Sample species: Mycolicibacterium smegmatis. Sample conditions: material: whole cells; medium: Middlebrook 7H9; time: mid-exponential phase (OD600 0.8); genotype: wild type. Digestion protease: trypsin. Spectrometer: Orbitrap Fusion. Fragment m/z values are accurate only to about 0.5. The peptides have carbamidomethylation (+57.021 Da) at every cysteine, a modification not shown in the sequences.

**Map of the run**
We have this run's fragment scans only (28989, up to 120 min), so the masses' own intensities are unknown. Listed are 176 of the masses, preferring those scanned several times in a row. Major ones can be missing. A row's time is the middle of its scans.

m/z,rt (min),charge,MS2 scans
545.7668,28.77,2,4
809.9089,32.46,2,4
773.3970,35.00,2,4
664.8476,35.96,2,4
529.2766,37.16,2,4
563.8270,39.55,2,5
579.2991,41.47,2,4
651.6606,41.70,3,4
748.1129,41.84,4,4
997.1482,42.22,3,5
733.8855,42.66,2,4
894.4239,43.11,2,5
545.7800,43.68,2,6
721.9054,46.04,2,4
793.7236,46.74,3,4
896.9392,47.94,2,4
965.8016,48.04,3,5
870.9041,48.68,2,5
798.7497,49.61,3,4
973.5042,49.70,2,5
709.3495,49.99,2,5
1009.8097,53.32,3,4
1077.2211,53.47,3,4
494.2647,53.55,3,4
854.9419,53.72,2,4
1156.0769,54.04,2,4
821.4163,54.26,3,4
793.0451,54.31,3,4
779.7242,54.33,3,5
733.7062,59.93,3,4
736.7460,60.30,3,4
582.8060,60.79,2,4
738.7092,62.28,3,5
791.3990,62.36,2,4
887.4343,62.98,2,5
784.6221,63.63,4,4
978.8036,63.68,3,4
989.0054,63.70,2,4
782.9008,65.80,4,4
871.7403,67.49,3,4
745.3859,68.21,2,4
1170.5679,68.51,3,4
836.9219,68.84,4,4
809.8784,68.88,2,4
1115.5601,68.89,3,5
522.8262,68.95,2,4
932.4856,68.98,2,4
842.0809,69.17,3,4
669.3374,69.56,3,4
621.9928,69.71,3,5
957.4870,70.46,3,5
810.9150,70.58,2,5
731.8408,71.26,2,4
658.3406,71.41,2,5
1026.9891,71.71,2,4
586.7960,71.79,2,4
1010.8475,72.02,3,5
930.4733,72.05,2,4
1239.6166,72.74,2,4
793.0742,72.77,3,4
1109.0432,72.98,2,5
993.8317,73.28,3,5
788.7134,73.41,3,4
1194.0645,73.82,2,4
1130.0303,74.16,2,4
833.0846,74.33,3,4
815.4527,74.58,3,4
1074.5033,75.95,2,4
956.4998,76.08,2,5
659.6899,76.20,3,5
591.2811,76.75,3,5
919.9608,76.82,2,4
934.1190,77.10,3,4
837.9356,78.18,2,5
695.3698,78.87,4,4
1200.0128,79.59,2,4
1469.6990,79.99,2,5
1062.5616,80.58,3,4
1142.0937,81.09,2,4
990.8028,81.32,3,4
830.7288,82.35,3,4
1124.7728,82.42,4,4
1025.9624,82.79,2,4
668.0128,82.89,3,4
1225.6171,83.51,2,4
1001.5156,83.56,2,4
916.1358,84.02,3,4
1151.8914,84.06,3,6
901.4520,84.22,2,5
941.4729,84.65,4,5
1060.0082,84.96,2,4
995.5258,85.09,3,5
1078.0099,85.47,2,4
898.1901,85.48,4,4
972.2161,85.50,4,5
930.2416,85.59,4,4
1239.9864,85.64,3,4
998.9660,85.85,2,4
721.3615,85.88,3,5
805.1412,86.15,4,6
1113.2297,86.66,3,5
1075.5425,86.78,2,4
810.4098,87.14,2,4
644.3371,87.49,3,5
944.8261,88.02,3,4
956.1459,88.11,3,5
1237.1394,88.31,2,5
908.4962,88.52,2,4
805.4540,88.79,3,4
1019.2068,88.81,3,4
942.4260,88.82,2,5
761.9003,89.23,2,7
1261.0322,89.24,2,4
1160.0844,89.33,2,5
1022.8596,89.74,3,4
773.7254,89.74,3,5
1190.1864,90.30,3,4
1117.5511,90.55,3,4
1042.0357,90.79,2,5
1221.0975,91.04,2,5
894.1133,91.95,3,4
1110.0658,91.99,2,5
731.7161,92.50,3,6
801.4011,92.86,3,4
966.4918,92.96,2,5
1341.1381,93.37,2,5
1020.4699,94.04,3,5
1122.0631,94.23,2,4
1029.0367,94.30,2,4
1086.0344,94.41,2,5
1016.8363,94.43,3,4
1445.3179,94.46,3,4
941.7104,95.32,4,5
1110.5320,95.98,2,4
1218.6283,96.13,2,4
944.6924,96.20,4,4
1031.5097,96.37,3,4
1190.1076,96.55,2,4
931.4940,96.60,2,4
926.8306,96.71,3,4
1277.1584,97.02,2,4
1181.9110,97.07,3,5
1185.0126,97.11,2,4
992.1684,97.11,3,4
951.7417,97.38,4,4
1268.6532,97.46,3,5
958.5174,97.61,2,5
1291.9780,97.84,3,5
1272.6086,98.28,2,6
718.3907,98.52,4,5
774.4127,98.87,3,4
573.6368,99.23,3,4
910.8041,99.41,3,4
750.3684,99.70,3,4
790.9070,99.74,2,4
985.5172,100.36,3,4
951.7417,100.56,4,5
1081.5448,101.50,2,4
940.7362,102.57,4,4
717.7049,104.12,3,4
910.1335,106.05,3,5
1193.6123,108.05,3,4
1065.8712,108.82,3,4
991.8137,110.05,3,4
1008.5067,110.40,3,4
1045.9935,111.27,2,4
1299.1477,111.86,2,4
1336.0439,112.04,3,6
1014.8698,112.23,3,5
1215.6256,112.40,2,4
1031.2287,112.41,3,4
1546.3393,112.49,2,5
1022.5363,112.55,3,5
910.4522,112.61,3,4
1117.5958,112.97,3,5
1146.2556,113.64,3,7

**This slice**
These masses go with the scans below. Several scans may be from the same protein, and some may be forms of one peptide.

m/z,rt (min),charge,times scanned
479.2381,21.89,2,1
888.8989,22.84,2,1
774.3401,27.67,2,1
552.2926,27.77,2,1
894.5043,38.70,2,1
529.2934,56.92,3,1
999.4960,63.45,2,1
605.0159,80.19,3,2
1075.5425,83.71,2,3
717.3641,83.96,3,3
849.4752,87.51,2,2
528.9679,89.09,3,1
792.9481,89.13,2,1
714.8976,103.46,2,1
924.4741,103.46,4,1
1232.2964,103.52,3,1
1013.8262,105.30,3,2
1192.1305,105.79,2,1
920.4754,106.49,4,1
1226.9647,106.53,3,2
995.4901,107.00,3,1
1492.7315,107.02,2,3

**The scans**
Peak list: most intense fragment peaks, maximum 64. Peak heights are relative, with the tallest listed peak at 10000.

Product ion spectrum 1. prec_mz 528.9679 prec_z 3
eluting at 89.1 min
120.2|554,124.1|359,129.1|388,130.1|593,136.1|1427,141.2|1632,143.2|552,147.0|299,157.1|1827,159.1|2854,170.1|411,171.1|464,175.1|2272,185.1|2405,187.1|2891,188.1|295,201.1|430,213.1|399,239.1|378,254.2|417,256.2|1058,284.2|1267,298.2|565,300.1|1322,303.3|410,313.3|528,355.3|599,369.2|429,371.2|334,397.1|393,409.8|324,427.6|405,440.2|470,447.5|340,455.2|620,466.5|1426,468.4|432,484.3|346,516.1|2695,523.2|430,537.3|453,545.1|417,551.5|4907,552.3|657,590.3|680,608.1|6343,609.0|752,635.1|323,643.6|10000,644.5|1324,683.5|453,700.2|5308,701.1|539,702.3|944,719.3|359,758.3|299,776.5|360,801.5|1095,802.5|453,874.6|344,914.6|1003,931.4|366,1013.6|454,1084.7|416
Fragment matches: y1 at 175.1; y4 at 590.3; y5 at 719.3; y7 at 931.4; y7++ at 466.5; y8++ at 516.1; y9++ at 551.5; y10++ at 608.1; y11++ at 643.6; y12++ at 700.2; b2 at 187.1; b3 at 300.1; b4 at 371.2; b5 at 484.3; y1-H2O at 157.1; y5-NH3 at 702.3; y6-NH3 at 801.5; y7-NH3 at 914.6; b6-H2O at 537.3; a2 at 159.1; y6-NH3 isotope at 802.5
Sequences that fit: {"GELALAVLVEQMRR": 0.99}
Protein: Large ribosomal subunit assembly factor BipA (typA, I7G6X1)

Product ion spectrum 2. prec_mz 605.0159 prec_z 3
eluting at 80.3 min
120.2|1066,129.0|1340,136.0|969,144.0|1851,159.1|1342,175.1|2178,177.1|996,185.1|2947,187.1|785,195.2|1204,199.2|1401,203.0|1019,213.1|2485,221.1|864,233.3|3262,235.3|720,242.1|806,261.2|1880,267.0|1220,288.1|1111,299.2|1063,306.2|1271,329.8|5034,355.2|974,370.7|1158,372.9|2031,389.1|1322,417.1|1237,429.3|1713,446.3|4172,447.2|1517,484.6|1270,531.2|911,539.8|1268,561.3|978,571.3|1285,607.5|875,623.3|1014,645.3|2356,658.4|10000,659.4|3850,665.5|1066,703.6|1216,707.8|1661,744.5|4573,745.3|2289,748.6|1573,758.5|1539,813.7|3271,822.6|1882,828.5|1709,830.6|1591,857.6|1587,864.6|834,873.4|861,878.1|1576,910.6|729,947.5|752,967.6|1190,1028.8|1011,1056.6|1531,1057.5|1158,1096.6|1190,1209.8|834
Fragment matches: y1 at 175.1; y4 at 446.3; y5 at 561.3; y6 at 658.4; y6++ at 329.8; y8 at 828.5; b5 at 645.3; b6 at 744.5; b6++ at 372.9; b7 at 857.6; b9 at 1056.6; b8-H2O at 967.6; b7++ or y4-NH3 at 429.3; y4 isotope at 447.2; y6 isotope at 659.4; b9 isotope at 1057.5
Sequences that fit: {"FRDLIVLQAVPDAVTR": 0.99}
Protein: DNA polymerase III subunit gamma/tau (dnaX, I7GFL4)

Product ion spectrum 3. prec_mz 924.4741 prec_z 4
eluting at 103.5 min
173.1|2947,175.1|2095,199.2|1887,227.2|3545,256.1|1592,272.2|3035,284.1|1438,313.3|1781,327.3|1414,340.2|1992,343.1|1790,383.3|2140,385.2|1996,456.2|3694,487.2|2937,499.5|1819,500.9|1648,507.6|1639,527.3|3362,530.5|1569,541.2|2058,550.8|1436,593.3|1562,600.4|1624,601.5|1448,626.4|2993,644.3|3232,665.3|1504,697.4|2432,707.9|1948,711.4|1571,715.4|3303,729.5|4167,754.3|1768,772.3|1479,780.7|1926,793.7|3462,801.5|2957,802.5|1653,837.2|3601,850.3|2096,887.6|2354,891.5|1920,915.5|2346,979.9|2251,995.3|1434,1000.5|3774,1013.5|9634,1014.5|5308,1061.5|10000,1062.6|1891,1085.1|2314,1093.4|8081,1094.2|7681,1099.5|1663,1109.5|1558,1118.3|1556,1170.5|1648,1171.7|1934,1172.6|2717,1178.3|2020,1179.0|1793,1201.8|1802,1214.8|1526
Fragment matches: y1 at 175.1; y2 at 272.2; y3 at 385.2; y4 at 456.2; y5 at 593.3; y7 at 801.5; y9 at 1013.5; y9++ at 507.6; y11++ at 600.4; y15++ at 793.7; y18++ at 979.9; y20++ at 1093.4; y20+++ at 729.5; y22++ at 1178.3; b2 at 173.1; b7 at 644.3; b8 at 715.4; b9 at 772.3; b10 at 887.6; b11 at 1000.5; b12 at 1099.5; b13 at 1170.5; b3-H2O at 256.1; b6-H2O at 527.3; b8-H2O at 697.4; b9-H2O at 754.3; y7 isotope at 802.5; y9 isotope at 1014.5
Sequences that fit: {"TATAEAVAGDIVAVAGIPEIM[+15.9949]IGDTLADPDHAHALPR": 0.99}
Protein: Large ribosomal subunit assembly factor BipA (typA, I7G6X1)

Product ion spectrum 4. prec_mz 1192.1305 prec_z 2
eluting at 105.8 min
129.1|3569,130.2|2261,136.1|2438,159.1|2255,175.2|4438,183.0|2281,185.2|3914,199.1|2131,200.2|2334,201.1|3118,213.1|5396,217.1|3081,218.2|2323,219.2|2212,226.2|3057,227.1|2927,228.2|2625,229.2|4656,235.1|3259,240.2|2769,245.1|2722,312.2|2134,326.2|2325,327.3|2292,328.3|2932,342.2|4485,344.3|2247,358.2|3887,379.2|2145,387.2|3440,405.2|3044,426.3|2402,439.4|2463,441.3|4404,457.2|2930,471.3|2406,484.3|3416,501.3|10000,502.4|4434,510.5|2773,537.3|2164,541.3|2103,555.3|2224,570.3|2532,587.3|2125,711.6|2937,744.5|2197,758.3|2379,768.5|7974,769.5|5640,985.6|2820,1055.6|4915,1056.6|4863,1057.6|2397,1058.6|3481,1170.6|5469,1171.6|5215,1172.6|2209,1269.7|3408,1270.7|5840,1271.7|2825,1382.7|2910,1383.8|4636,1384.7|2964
Fragment matches: y1 at 175.2; y4 at 501.3; y6 at 711.6; y7 at 768.5; y10 at 1055.6; y11 at 1170.6; y12 at 1269.7; y13 at 1382.7; b4 at 405.2; b3-H2O at 240.2; b4-H2O at 387.2; b8-NH3 at 758.3; y4 isotope at 502.4
Sequences that fit: {"GLSM[+15.9949]VDGVLLLVDASEGPLPQTR": 0.90}
Protein: Large ribosomal subunit assembly factor BipA (typA, I7G6X1)

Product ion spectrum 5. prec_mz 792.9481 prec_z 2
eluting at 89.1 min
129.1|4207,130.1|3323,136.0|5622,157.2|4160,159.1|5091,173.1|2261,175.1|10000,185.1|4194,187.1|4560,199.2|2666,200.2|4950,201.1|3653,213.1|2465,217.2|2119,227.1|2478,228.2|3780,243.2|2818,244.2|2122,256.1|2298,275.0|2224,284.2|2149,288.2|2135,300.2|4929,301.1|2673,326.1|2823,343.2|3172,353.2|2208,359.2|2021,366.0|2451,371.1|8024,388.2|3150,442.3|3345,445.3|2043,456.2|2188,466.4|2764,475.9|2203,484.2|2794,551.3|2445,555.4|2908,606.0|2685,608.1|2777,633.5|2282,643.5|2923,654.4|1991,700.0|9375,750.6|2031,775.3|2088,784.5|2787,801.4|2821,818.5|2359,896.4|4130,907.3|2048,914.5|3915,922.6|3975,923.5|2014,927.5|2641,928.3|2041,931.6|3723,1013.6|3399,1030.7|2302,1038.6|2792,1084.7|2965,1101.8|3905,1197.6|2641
Same neutral mass as scan 1, at another charge and at about the same time. Shared peaks include that scan's b4, b5, y1, y7, y9++, y10++, y11++ and y12++.
Fragment matches: y1 at 175.1; y6 at 818.5; y7 at 931.6; y8 at 1030.7; y9 at 1101.8; y9++ at 551.3; y10++ at 608.1; y11++ at 643.5; y12++ at 700.0; b2 at 187.1; b3 at 300.2; b4 at 371.1; b5 at 484.2; b6 at 555.4; b7 at 654.4; y1-H2O at 157.2; y3-NH3 at 445.3; y6-NH3 at 801.4; y9-NH3 at 1084.7; b4-H2O at 353.2; a2 at 159.1; y7++ or b5-H2O at 466.4
Sequences that fit: {"GELALAVLVEQMRR": 0.99}
Protein: Large ribosomal subunit assembly factor BipA (typA, I7G6X1)

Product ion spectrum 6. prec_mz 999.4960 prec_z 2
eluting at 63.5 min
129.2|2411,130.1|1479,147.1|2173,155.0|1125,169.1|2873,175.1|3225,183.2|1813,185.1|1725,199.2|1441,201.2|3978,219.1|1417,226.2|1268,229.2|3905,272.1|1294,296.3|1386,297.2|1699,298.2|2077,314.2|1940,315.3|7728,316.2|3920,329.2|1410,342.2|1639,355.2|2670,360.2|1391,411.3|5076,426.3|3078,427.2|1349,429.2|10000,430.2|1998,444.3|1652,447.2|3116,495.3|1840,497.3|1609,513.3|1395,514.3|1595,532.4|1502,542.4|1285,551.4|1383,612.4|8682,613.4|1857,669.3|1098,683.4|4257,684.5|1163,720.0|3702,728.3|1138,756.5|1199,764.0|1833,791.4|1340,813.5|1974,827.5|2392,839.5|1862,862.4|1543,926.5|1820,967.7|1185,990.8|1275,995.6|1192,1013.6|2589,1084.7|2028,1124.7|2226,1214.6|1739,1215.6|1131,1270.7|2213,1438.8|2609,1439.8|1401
Fragment matches: y1 at 147.1; y3 at 315.3; y4 at 444.3; y6 at 612.4; y7 at 683.4; y9 at 839.5; y10 at 926.5; y11 at 1013.6; y12 at 1084.7; y14 at 1270.7; y16 at 1438.8; y16++ at 720.0; b2 at 229.2; b3 at 360.2; b4 at 447.2; b7 at 728.3; y1-H2O at 129.2; y3-H2O at 297.2; y3-NH3 at 298.2; y4-H2O at 426.3; y5-H2O at 497.3; y11-H2O at 995.6; b3-H2O at 342.2; b4-H2O at 429.2; b5-H2O at 542.4; a2 at 201.2; a5 at 532.4; prec-H2O++ at 990.8; b4-H2O isotope at 430.2; y6 isotope at 613.4; y7 isotope at 684.5; y16 isotope at 1439.8
Sequences that fit: {"LDMSIPAGEASSGVAPAEPAK": 0.99}
Protein: DNA polymerase III subunit gamma/tau (dnaX, I7GFL4)

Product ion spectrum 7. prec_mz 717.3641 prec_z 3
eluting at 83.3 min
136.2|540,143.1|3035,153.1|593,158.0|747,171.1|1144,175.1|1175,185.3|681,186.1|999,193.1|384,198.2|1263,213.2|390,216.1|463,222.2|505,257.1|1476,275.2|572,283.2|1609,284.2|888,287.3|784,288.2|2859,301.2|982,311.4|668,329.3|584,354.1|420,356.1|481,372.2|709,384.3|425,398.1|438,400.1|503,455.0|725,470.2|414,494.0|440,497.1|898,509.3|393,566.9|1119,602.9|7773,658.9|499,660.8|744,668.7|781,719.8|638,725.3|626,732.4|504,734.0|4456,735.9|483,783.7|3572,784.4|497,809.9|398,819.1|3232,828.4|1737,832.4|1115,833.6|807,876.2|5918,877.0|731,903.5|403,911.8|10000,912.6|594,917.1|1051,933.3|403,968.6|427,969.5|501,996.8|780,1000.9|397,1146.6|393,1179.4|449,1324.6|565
Fragment matches: y1 at 175.1; y2 at 288.2; y7 at 828.4; y10++ at 602.9; y12++ at 734.0; y13++ at 783.7; y14++ at 819.1; y15++ at 876.2; y16++ at 911.8; y18++ at 996.8; b3 at 216.1; b4 at 329.3; y1-NH3 at 158.0; b3-H2O at 198.2; b6-NH3 at 497.1; a4 at 301.2; imm(Y) at 136.2
Sequences that fit: {"GTGIANAVFDGYRPWAGEIR": 0.99}
Protein: Large ribosomal subunit assembly factor BipA (typA, I7G6X1)

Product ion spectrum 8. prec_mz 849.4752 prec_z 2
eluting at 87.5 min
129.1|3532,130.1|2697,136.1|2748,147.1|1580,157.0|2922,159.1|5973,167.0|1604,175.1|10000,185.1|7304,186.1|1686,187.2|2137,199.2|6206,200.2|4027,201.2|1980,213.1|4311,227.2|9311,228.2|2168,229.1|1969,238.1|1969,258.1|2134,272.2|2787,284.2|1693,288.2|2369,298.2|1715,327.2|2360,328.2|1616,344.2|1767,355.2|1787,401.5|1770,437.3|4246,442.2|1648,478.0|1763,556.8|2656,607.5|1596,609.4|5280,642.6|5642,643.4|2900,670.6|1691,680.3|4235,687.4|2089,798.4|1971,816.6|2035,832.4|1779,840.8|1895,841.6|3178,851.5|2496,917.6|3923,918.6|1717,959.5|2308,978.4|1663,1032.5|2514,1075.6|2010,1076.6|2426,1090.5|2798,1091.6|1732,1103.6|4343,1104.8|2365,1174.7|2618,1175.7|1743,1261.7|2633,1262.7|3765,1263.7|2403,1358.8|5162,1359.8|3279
Fragment matches: y1 at 175.1; y6 at 687.4; y7 at 816.6; y8 at 917.6; y9 at 1032.5; y10 at 1103.6; y11 at 1174.7; y12 at 1261.7; y13 at 1358.8; y13++ at 680.3; b2 at 227.2; b4 at 437.3; a2 at 199.2; prec-H2O++ at 840.8; y8 isotope at 918.6; y10 isotope at 1104.8; y11 isotope at 1175.7; y13 isotope at 1359.8
Sequences that fit: {"LLLPSAADTESALLQR": 0.99}
Protein: DNA polymerase III subunit gamma/tau (dnaX, I7GFL4)

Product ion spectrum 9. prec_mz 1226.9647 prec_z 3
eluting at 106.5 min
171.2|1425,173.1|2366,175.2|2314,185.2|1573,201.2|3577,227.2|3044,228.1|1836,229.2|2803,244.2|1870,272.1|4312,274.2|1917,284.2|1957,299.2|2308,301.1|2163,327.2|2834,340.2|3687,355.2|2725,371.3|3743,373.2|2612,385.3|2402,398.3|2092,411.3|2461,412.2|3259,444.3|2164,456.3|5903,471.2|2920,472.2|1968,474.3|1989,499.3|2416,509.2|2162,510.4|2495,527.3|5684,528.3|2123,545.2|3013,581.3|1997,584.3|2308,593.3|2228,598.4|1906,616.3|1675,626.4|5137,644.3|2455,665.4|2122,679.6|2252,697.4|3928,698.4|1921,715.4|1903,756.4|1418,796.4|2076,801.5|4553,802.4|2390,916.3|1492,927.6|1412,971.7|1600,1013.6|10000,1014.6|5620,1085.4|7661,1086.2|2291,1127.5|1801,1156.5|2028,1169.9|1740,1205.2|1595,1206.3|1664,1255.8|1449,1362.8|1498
Against scan 3, the neutral mass is about 16.00 Da lighter. The peaks in common include scan 3's b8, y1, y2, y3, y4, y5, y7 and y9. Moved by the same mass, divided by the ion's charge: that scan's y20++ to 1085.4.
Fragment matches: y1 at 175.2; y2 at 272.1; y3 at 385.3; y4 at 456.3; y5 at 593.3; y7 at 801.5; y9 at 1013.6; y20++ at 1085.4; b2 at 173.1; b3 at 274.2; b5 at 474.3; b6 at 545.2; b7 at 644.3; b8 at 715.4; b4-H2O at 327.2; b6-H2O at 527.3; b7-H2O at 626.4; b8-H2O at 697.4; a7 at 616.3; y35+++ or y22++ at 1169.9; b6-H2O isotope at 528.3; b8-H2O isotope at 698.4; y7 isotope at 802.4; y9 isotope at 1014.6
Sequences that fit: {"TATAEAVAGDIVAVAGIPEIMIGDTLADPDHAHALPR": 0.99}
Protein: Large ribosomal subunit assembly factor BipA (typA, I7G6X1)

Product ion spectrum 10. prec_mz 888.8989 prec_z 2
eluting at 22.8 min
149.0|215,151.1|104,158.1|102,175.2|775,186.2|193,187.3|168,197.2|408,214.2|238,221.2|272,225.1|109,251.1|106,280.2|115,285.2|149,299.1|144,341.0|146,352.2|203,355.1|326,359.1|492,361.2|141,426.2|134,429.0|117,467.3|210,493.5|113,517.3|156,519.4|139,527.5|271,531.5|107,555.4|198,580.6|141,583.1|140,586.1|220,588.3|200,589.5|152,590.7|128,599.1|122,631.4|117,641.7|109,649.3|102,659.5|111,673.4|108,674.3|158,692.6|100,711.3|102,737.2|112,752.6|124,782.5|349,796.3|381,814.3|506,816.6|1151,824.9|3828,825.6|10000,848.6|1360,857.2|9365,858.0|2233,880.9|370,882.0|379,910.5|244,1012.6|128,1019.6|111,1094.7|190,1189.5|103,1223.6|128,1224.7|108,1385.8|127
Fragment matches: y1 at 175.2; y7 at 796.3; y8 at 910.5; y13++ at 782.5; b2 at 214.2; b2-NH3 at 197.2
Sequences that fit: {"GRM[+15.9949]EEM[+15.9949]TNHAAGWVR": 0.90}
Protein: Large ribosomal subunit assembly factor BipA (typA, I7G6X1)

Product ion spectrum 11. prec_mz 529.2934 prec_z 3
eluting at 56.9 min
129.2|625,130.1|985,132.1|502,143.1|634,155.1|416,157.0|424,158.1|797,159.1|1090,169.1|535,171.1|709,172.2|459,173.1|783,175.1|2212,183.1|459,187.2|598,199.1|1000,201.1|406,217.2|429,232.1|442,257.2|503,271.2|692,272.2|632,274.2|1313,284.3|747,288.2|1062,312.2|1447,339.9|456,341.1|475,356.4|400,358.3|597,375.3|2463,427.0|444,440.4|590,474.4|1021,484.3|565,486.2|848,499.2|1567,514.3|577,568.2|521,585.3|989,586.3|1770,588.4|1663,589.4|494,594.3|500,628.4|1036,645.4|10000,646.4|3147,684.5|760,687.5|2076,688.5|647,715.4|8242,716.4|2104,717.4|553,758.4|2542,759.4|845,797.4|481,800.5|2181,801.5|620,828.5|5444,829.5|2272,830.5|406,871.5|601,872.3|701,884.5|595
Fragment matches: y1 at 175.1; y2 at 288.2; y3 at 375.3; y4 at 474.4; y5 at 588.4; y6 at 645.4; y7 at 758.4; y8 at 871.5; b4 at 499.2; b5 at 586.3; b6 at 715.4; b7 at 828.5; y1-NH3 at 158.1; y6-NH3 at 628.4; y5 isotope at 589.4; y6 isotope at 646.4; b6 isotope at 716.4; y7 isotope at 759.4; b7 isotope at 829.5
Sequences that fit: {"NRLDSELIGNVSIR": 0.99}
Protein: Large ribosomal subunit assembly factor BipA (typA, I7G6X1)

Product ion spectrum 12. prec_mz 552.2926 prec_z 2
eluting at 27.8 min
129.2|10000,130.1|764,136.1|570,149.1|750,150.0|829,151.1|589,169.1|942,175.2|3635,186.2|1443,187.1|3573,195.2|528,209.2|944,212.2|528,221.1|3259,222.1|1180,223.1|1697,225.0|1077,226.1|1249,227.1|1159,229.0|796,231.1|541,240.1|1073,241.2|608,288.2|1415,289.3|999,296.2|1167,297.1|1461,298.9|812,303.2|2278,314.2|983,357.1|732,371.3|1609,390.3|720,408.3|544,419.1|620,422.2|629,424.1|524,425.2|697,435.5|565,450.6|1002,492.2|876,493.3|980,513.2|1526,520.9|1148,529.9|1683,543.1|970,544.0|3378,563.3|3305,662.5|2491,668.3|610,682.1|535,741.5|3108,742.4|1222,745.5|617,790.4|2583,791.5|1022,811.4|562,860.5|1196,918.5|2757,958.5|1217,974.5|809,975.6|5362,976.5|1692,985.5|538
Fragment matches: y1 at 175.2; y3 at 492.2; y4 at 563.3; y5 at 662.5; y6 at 790.4; y7 at 918.5; y8 at 975.6; b2 at 186.2; b3 at 314.2; y2-H2O at 288.2; y8-NH3 at 958.5; b2-NH3 at 169.1; b3-H2O at 296.2; b3-NH3 at 297.1; b4-NH3 at 425.2; y6 isotope at 791.5; y8 isotope at 976.5
Sequences that fit: {"KGQQVAWMR": 0.99}
Protein: Large ribosomal subunit assembly factor BipA (typA, I7G6X1)

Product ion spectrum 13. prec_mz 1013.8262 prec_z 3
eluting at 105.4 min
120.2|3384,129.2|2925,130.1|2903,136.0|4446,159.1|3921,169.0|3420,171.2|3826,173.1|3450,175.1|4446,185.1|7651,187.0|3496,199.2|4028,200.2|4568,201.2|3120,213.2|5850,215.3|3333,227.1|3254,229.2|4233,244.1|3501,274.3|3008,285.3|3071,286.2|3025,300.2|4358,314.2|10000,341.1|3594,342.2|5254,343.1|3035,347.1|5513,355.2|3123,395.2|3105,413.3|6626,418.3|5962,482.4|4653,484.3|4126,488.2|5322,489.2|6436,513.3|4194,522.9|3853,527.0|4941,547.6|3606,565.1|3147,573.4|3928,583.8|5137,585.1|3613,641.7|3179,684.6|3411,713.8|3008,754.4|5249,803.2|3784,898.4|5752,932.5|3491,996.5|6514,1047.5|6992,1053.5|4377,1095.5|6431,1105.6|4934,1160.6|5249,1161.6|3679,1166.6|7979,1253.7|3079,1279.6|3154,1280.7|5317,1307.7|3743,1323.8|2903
Fragment matches: y3 at 347.1; y4 at 418.3; y5 at 489.2; y9 at 932.5; y10 at 1047.5; y11 at 1160.6; b2 at 185.1; b3 at 314.2; b4 at 413.3; b10 at 1053.5; b11 at 1166.6; b11++ at 583.8; b12 at 1279.6; b14++ at 754.4; y1-H2O at 129.2; b4-H2O at 395.2; y11 isotope at 1161.6
Sequences that fit: {"IAEVVSDSHDLLLDVASDLDEDAQAAAEK": 0.99}
Protein: Large ribosomal subunit assembly factor BipA (typA, I7G6X1)

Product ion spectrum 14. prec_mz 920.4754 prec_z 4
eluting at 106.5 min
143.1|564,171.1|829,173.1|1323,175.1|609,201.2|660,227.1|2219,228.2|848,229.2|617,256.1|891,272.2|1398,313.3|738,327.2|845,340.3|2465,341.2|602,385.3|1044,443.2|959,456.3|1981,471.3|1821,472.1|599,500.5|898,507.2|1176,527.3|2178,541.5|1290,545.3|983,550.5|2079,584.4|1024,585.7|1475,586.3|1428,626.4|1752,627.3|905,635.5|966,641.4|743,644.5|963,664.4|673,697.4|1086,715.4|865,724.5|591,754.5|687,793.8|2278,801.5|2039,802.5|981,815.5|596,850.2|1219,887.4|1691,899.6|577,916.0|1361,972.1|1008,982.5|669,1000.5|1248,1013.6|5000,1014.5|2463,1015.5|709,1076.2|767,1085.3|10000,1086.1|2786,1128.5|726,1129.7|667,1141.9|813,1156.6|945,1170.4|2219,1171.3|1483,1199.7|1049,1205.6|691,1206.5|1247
Same neutral mass as scan 9, at another charge and at about the same time. Shared peaks include that scan's b8, y1, y2, y3, y4, y7, y9 and y20++.
Fragment matches: y1 at 175.1; y2 at 272.2; y3 at 385.3; y4 at 456.3; y6 at 664.4; y7 at 801.5; y9 at 1013.6; y10 at 1128.5; y11 at 1199.7; y16++ at 850.2; y18++ at 972.1; y20++ at 1085.3; y21++ at 1141.9; y22++ at 1170.4; y23++ at 1205.6; b2 at 173.1; b6 at 545.3; b7 at 644.5; b8 at 715.4; b10 at 887.4; b11 at 1000.5; b12++ at 550.5; b14++ at 635.5; y8-NH3 at 899.6; b3-H2O at 256.1; b4-H2O at 327.2; b6-H2O at 527.3; b7-H2O at 626.4; b8-H2O at 697.4; b9-H2O at 754.5; b7-H2O isotope at 627.3; y7 isotope at 802.5; y9 isotope at 1014.5
Sequences that fit: {"TATAEAVAGDIVAVAGIPEIMIGDTLADPDHAHALPR": 0.99}
Protein: Large ribosomal subunit assembly factor BipA (typA, I7G6X1)

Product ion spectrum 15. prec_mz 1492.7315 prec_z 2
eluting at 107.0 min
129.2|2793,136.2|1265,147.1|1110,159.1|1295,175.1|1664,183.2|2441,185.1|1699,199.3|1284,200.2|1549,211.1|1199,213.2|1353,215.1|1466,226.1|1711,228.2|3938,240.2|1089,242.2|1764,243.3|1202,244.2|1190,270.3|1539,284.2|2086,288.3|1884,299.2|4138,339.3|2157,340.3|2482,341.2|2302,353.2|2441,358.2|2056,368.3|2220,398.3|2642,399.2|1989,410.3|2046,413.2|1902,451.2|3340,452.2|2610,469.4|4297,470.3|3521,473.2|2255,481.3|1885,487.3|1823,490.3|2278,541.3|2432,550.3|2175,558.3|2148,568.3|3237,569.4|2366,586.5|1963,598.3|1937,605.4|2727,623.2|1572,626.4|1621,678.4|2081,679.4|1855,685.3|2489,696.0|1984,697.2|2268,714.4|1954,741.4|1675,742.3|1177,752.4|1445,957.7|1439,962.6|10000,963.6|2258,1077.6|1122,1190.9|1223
Fragment matches: y1 at 147.1; y4 at 490.3; y5 at 605.4; y6 at 752.4; y8 at 962.6; y9 at 1077.6; b3 at 228.2; b4 at 299.2; b6 at 487.3; b7 at 586.5; b8 at 714.4; b5-H2O at 368.3; b6-H2O at 469.4; b7-H2O at 568.3; a3 at 200.2; a5 at 358.2; a7 at 558.3; b2 or y1-H2O at 129.2; y8 isotope at 963.6
Sequences that fit: {"AGVASTVQPADGEVPEGDNLDPLFDVLMK": 0.90}
Protein: Large ribosomal subunit assembly factor BipA (typA, I7G6X1)

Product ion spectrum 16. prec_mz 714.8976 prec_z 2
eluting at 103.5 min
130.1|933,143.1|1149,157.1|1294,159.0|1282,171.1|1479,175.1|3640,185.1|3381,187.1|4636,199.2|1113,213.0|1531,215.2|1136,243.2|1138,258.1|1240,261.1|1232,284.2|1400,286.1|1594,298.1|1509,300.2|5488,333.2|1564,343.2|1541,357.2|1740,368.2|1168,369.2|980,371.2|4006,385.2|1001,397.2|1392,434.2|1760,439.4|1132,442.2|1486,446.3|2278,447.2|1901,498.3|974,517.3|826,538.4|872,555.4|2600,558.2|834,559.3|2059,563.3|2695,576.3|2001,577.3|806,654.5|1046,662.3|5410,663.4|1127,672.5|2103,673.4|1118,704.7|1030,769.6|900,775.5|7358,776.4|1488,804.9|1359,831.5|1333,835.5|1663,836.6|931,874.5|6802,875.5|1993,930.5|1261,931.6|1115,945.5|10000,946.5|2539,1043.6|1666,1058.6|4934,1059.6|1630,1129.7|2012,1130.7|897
Against scan 5, this peptide measures about 156.10 Da lighter. The peaks in common include scan 5's b2, b3, b4, b6, b7 and y1. Moved by the same mass: that scan's y6 to 662.3 (y5 here), y7 to 775.5 (y6 here), y8 to 874.5 (y7 here), y9 to 945.5 (y8 here).
Fragment matches: y1 at 175.1; y3 at 434.2; y4 at 563.3; y5 at 662.3; y6 at 775.5; y7 at 874.5; y8 at 945.5; y9 at 1058.6; y10 at 1129.7; b2 at 187.1; b3 at 300.2; b4 at 371.2; b6 at 555.4; b7 at 654.5; y1-H2O at 157.1; a4 at 343.2; y5 isotope at 663.4; y6 isotope at 776.4; y7 isotope at 875.5; y8 isotope at 946.5; y9 isotope at 1059.6; y10 isotope at 1130.7
Sequences that fit: {"GELALAVLVEQMR": 0.99}
Protein: Large ribosomal subunit assembly factor BipA (typA, I7G6X1)

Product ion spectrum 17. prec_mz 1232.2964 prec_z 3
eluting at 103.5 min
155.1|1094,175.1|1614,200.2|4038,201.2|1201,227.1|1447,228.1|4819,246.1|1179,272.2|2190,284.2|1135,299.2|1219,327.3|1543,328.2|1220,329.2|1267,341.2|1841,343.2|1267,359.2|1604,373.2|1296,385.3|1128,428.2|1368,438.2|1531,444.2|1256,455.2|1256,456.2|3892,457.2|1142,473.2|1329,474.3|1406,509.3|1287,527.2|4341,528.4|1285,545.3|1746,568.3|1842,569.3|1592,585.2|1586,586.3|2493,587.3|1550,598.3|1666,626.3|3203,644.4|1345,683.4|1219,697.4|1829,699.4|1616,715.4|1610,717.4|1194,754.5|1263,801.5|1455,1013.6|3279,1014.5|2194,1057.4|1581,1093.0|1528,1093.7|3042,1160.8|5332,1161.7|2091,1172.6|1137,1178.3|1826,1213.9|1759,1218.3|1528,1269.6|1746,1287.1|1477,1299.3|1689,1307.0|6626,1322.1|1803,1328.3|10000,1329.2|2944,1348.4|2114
Same neutral mass as scan 3, in a different charge state and at about the same time. Shared peaks include scan 3's y1, y2, y3, y4, y7, y9, y20++ and y22++.
Fragment matches: y1 at 175.1; y2 at 272.2; y3 at 385.3; y4 at 456.2; y7 at 801.5; y9 at 1013.6; y20++ at 1093.0; y22++ at 1178.3; y23++ at 1213.9; y26++ at 1348.4; b5 at 474.3; b6 at 545.3; b7 at 644.4; b8 at 715.4; b14 at 1269.6; y4-H2O at 438.2; b2-H2O at 155.1; b6-H2O at 527.2; b7-H2O at 626.3; b8-H2O at 697.4; a3 at 246.1; y4 isotope at 457.2; b6-H2O isotope at 528.4; y9 isotope at 1014.5
Sequences that fit: {"TATAEAVAGDIVAVAGIPEIM[+15.9949]IGDTLADPDHAHALPR": 0.90}
Protein: Large ribosomal subunit assembly factor BipA (typA, I7G6X1)

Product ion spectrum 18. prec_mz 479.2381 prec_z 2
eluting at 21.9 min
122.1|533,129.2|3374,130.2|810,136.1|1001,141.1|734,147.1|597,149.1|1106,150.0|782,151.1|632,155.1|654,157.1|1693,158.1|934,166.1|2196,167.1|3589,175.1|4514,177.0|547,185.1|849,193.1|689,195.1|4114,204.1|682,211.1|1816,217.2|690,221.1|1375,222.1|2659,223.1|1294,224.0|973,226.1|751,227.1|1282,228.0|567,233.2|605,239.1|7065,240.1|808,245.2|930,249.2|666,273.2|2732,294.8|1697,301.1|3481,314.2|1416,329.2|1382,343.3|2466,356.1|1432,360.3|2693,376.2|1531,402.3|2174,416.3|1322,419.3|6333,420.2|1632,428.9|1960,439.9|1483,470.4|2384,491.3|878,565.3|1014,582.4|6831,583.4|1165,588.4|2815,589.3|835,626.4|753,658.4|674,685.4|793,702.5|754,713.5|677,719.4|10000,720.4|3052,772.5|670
Fragment matches: y1 at 175.1; y3 at 419.3; y4 at 582.4; y5 at 719.4; y5++ at 360.3; y6++ at 428.9; b2 at 239.1; b3 at 376.2; y1-H2O at 157.1; y3-NH3 at 402.3; y4-NH3 at 565.3; y5-NH3 at 702.5; b2-H2O at 221.1; a2 at 211.1; prec-H2O++ at 470.4; imm(Y) at 136.1; y3 isotope at 420.2; y4 isotope at 583.4; y5 isotope at 720.4
Sequences that fit: {"THHYPFR": 0.99}
Protein: DNA polymerase III subunit gamma/tau (dnaX, I7GFL4)

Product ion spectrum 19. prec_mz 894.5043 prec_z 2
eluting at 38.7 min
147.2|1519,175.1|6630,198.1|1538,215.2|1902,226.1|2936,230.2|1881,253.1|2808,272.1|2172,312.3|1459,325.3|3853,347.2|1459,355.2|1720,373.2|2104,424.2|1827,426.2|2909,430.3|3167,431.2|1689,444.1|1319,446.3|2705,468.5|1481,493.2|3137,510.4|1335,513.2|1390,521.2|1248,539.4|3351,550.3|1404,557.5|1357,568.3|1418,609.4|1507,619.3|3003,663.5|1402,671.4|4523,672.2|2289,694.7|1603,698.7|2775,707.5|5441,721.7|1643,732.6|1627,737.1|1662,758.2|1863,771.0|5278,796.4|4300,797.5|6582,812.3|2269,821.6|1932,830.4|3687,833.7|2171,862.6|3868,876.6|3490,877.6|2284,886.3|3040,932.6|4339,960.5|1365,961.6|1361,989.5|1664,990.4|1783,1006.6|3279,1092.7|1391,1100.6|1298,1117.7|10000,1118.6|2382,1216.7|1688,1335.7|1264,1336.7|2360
Fragment matches: y1 at 147.2; y3 at 347.2; y4 at 446.3; y6 at 671.4; b5 at 619.3; b8 at 932.6; b9 at 989.5; b10 at 1117.7; b14++ at 771.0; b15++ at 821.6; y2-H2O at 230.2; b3-H2O at 325.3; b10-NH3 at 1100.6; prec-NH3++ at 886.3; y6 isotope at 672.2; b10 isotope at 1118.6
Sequences that fit: {"REGFELTVGKPQVVTK": 0.99}
Protein: Large ribosomal subunit assembly factor BipA (typA, I7G6X1)

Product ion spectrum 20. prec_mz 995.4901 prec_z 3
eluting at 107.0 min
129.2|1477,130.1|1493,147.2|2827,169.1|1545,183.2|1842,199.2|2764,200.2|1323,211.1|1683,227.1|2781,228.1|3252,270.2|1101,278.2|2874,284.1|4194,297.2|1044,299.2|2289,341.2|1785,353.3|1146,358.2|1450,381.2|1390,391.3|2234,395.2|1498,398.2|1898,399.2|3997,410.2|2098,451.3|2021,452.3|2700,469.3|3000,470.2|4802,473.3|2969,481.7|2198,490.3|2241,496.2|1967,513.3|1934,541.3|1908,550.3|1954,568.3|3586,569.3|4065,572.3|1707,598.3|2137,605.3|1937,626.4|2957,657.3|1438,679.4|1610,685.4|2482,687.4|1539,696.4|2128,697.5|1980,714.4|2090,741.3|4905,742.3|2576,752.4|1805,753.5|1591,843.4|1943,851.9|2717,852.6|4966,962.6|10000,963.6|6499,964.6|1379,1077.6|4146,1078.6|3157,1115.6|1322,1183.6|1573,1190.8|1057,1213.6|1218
Same neutral mass as scan 15, at another charge and at about the same time. The peaks in common include scan 15's b4, b8, y1, y4, y5, y6, y8 and y9.
Fragment matches: y1 at 147.2; y2 at 278.2; y3 at 391.3; y4 at 490.3; y5 at 605.3; y6 at 752.4; y8 at 962.6; y9 at 1077.6; y15++ at 851.9; b3 at 228.1; b4 at 299.2; b8 at 714.4; b13 at 1183.6; y1-NH3 at 130.1; y4-NH3 at 473.3; b6-H2O at 469.3; b7-H2O at 568.3; b8-H2O at 696.4; b2 or y1-H2O at 129.2; b24++ or y10 at 1190.8; y8 isotope at 963.6; y9 isotope at 1078.6
Sequences that fit: {"AGVASTVQPADGEVPEGDNLDPLFDVLMK": 0.99}
Protein: Large ribosomal subunit assembly factor BipA (typA, I7G6X1)

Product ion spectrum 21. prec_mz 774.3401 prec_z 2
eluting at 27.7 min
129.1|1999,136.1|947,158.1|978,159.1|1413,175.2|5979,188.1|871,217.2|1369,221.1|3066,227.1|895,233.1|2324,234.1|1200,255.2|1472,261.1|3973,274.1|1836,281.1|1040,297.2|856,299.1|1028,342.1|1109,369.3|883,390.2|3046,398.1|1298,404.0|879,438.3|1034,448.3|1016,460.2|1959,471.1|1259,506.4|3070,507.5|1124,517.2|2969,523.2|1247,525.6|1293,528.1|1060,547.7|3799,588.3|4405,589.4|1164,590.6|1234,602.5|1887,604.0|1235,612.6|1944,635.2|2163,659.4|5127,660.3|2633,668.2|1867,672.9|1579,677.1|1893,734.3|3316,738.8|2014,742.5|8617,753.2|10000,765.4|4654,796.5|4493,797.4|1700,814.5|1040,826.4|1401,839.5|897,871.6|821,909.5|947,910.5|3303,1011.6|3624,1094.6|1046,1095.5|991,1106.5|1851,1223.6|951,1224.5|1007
Compared with scan 10, this peptide measures about 229.12 Da lighter. Shared peaks include that scan's y1, y7 and y8.
Fragment matches: y1 at 175.2; y2 at 274.1; y3 at 460.2; y4 at 517.2; y5 at 588.3; y6 at 659.4; y7 at 796.5; y8 at 910.5; y9 at 1011.6; y9++ at 506.4; b2 at 261.1; b3 at 390.2; y1-NH3 at 158.1; b6-H2O at 734.3; a2 at 233.1; prec-H2O++ at 765.4; imm(W) at 159.1; y5 isotope at 589.4; y6 isotope at 660.3; y7 isotope at 797.4
Sequences that fit: {"MEEM[+15.9949]TNHAAGWVR": 0.99}
Protein: Large ribosomal subunit assembly factor BipA (typA, I7G6X1)

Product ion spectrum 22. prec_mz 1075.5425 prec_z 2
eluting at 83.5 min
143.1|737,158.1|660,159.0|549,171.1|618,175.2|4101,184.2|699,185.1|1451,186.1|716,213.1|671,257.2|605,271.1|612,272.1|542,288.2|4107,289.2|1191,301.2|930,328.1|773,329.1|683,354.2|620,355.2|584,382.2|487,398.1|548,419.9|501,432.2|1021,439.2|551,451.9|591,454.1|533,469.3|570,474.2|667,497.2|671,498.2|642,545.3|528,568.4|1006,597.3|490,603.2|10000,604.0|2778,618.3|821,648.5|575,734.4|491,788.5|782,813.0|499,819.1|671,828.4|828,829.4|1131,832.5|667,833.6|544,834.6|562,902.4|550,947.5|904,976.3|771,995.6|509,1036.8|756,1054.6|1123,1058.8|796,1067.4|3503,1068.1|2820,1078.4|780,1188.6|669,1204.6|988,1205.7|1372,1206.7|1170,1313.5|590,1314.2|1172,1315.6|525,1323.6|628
The same neutral mass as scan 7, at another charge and at about the same time. Recurring here: that scan's y1, y2, y7, y10++ and y14++.
Fragment matches: y1 at 175.2; y2 at 288.2; y4 at 474.2; y5 at 545.3; y7 at 828.4; y10 at 1204.6; y10++ at 603.2; y14++ at 819.1; y1-NH3 at 158.1; y2-NH3 at 271.1; b5-H2O at 382.2; b6-NH3 at 497.2; b7-NH3 at 568.4; a4 at 301.2; prec-NH3++ at 1067.4
Sequences that fit: {"GTGIANAVFDGYRPWAGEIR": 0.90}
Protein: Large ribosomal subunit assembly factor BipA (typA, I7G6X1)

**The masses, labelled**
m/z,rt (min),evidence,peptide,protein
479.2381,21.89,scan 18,THHYPFR,dnaX
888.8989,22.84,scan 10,GRM[+15.9949]EEM[+15.9949]TNHAAGWVR,typA
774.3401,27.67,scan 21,MEEM[+15.9949]TNHAAGWVR,typA
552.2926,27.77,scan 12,KGQQVAWMR,typA
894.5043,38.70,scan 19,REGFELTVGKPQVVTK,typA
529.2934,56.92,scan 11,NRLDSELIGNVSIR,typA
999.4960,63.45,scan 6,LDMSIPAGEASSGVAPAEPAK,dnaX
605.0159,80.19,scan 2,FRDLIVLQAVPDAVTR,dnaX
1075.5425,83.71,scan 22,GTGIANAVFDGYRPWAGEIR,typA
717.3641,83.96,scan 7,GTGIANAVFDGYRPWAGEIR,typA
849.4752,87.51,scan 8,LLLPSAADTESALLQR,dnaX
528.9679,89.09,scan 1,GELALAVLVEQMRR,typA
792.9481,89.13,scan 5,GELALAVLVEQMRR,typA
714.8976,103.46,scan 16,GELALAVLVEQMR,typA
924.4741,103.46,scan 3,TATAEAVAGDIVAVAGIPEIM[+15.9949]IGDTLADPDHAHALPR,typA
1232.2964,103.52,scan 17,TATAEAVAGDIVAVAGIPEIM[+15.9949]IGDTLADPDHAHALPR,typA
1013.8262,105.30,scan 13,IAEVVSDSHDLLLDVASDLDEDAQAAAEK,typA
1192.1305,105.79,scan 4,GLSM[+15.9949]VDGVLLLVDASEGPLPQTR,typA
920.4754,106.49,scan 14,TATAEAVAGDIVAVAGIPEIMIGDTLADPDHAHALPR,typA
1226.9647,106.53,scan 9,TATAEAVAGDIVAVAGIPEIMIGDTLADPDHAHALPR,typA
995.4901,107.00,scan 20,AGVASTVQPADGEVPEGDNLDPLFDVLMK,typA
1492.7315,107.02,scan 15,AGVASTVQPADGEVPEGDNLDPLFDVLMK,typA

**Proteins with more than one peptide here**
- Scans 1, 3, 4, 5, 7, 9, 10, 11, 12, 13, 14, 15, 16, 17, 19, 20, 21 and 22: 12 peptides of Large ribosomal subunit assembly factor BipA (typA, I7G6X1). These scans cover residues 96-118, 145-173, 186-214, 255-263, 288-324, 359-372, 388-416, 450-464 and 487-506 of its 633 residues.
- Scans 2, 6, 8 and 18: 4 peptides of DNA polymerase III subunit gamma/tau (dnaX, I7GFL4). These scans cover residues 169-175, 293-308, 364-379 and 387-407 of its 665 residues.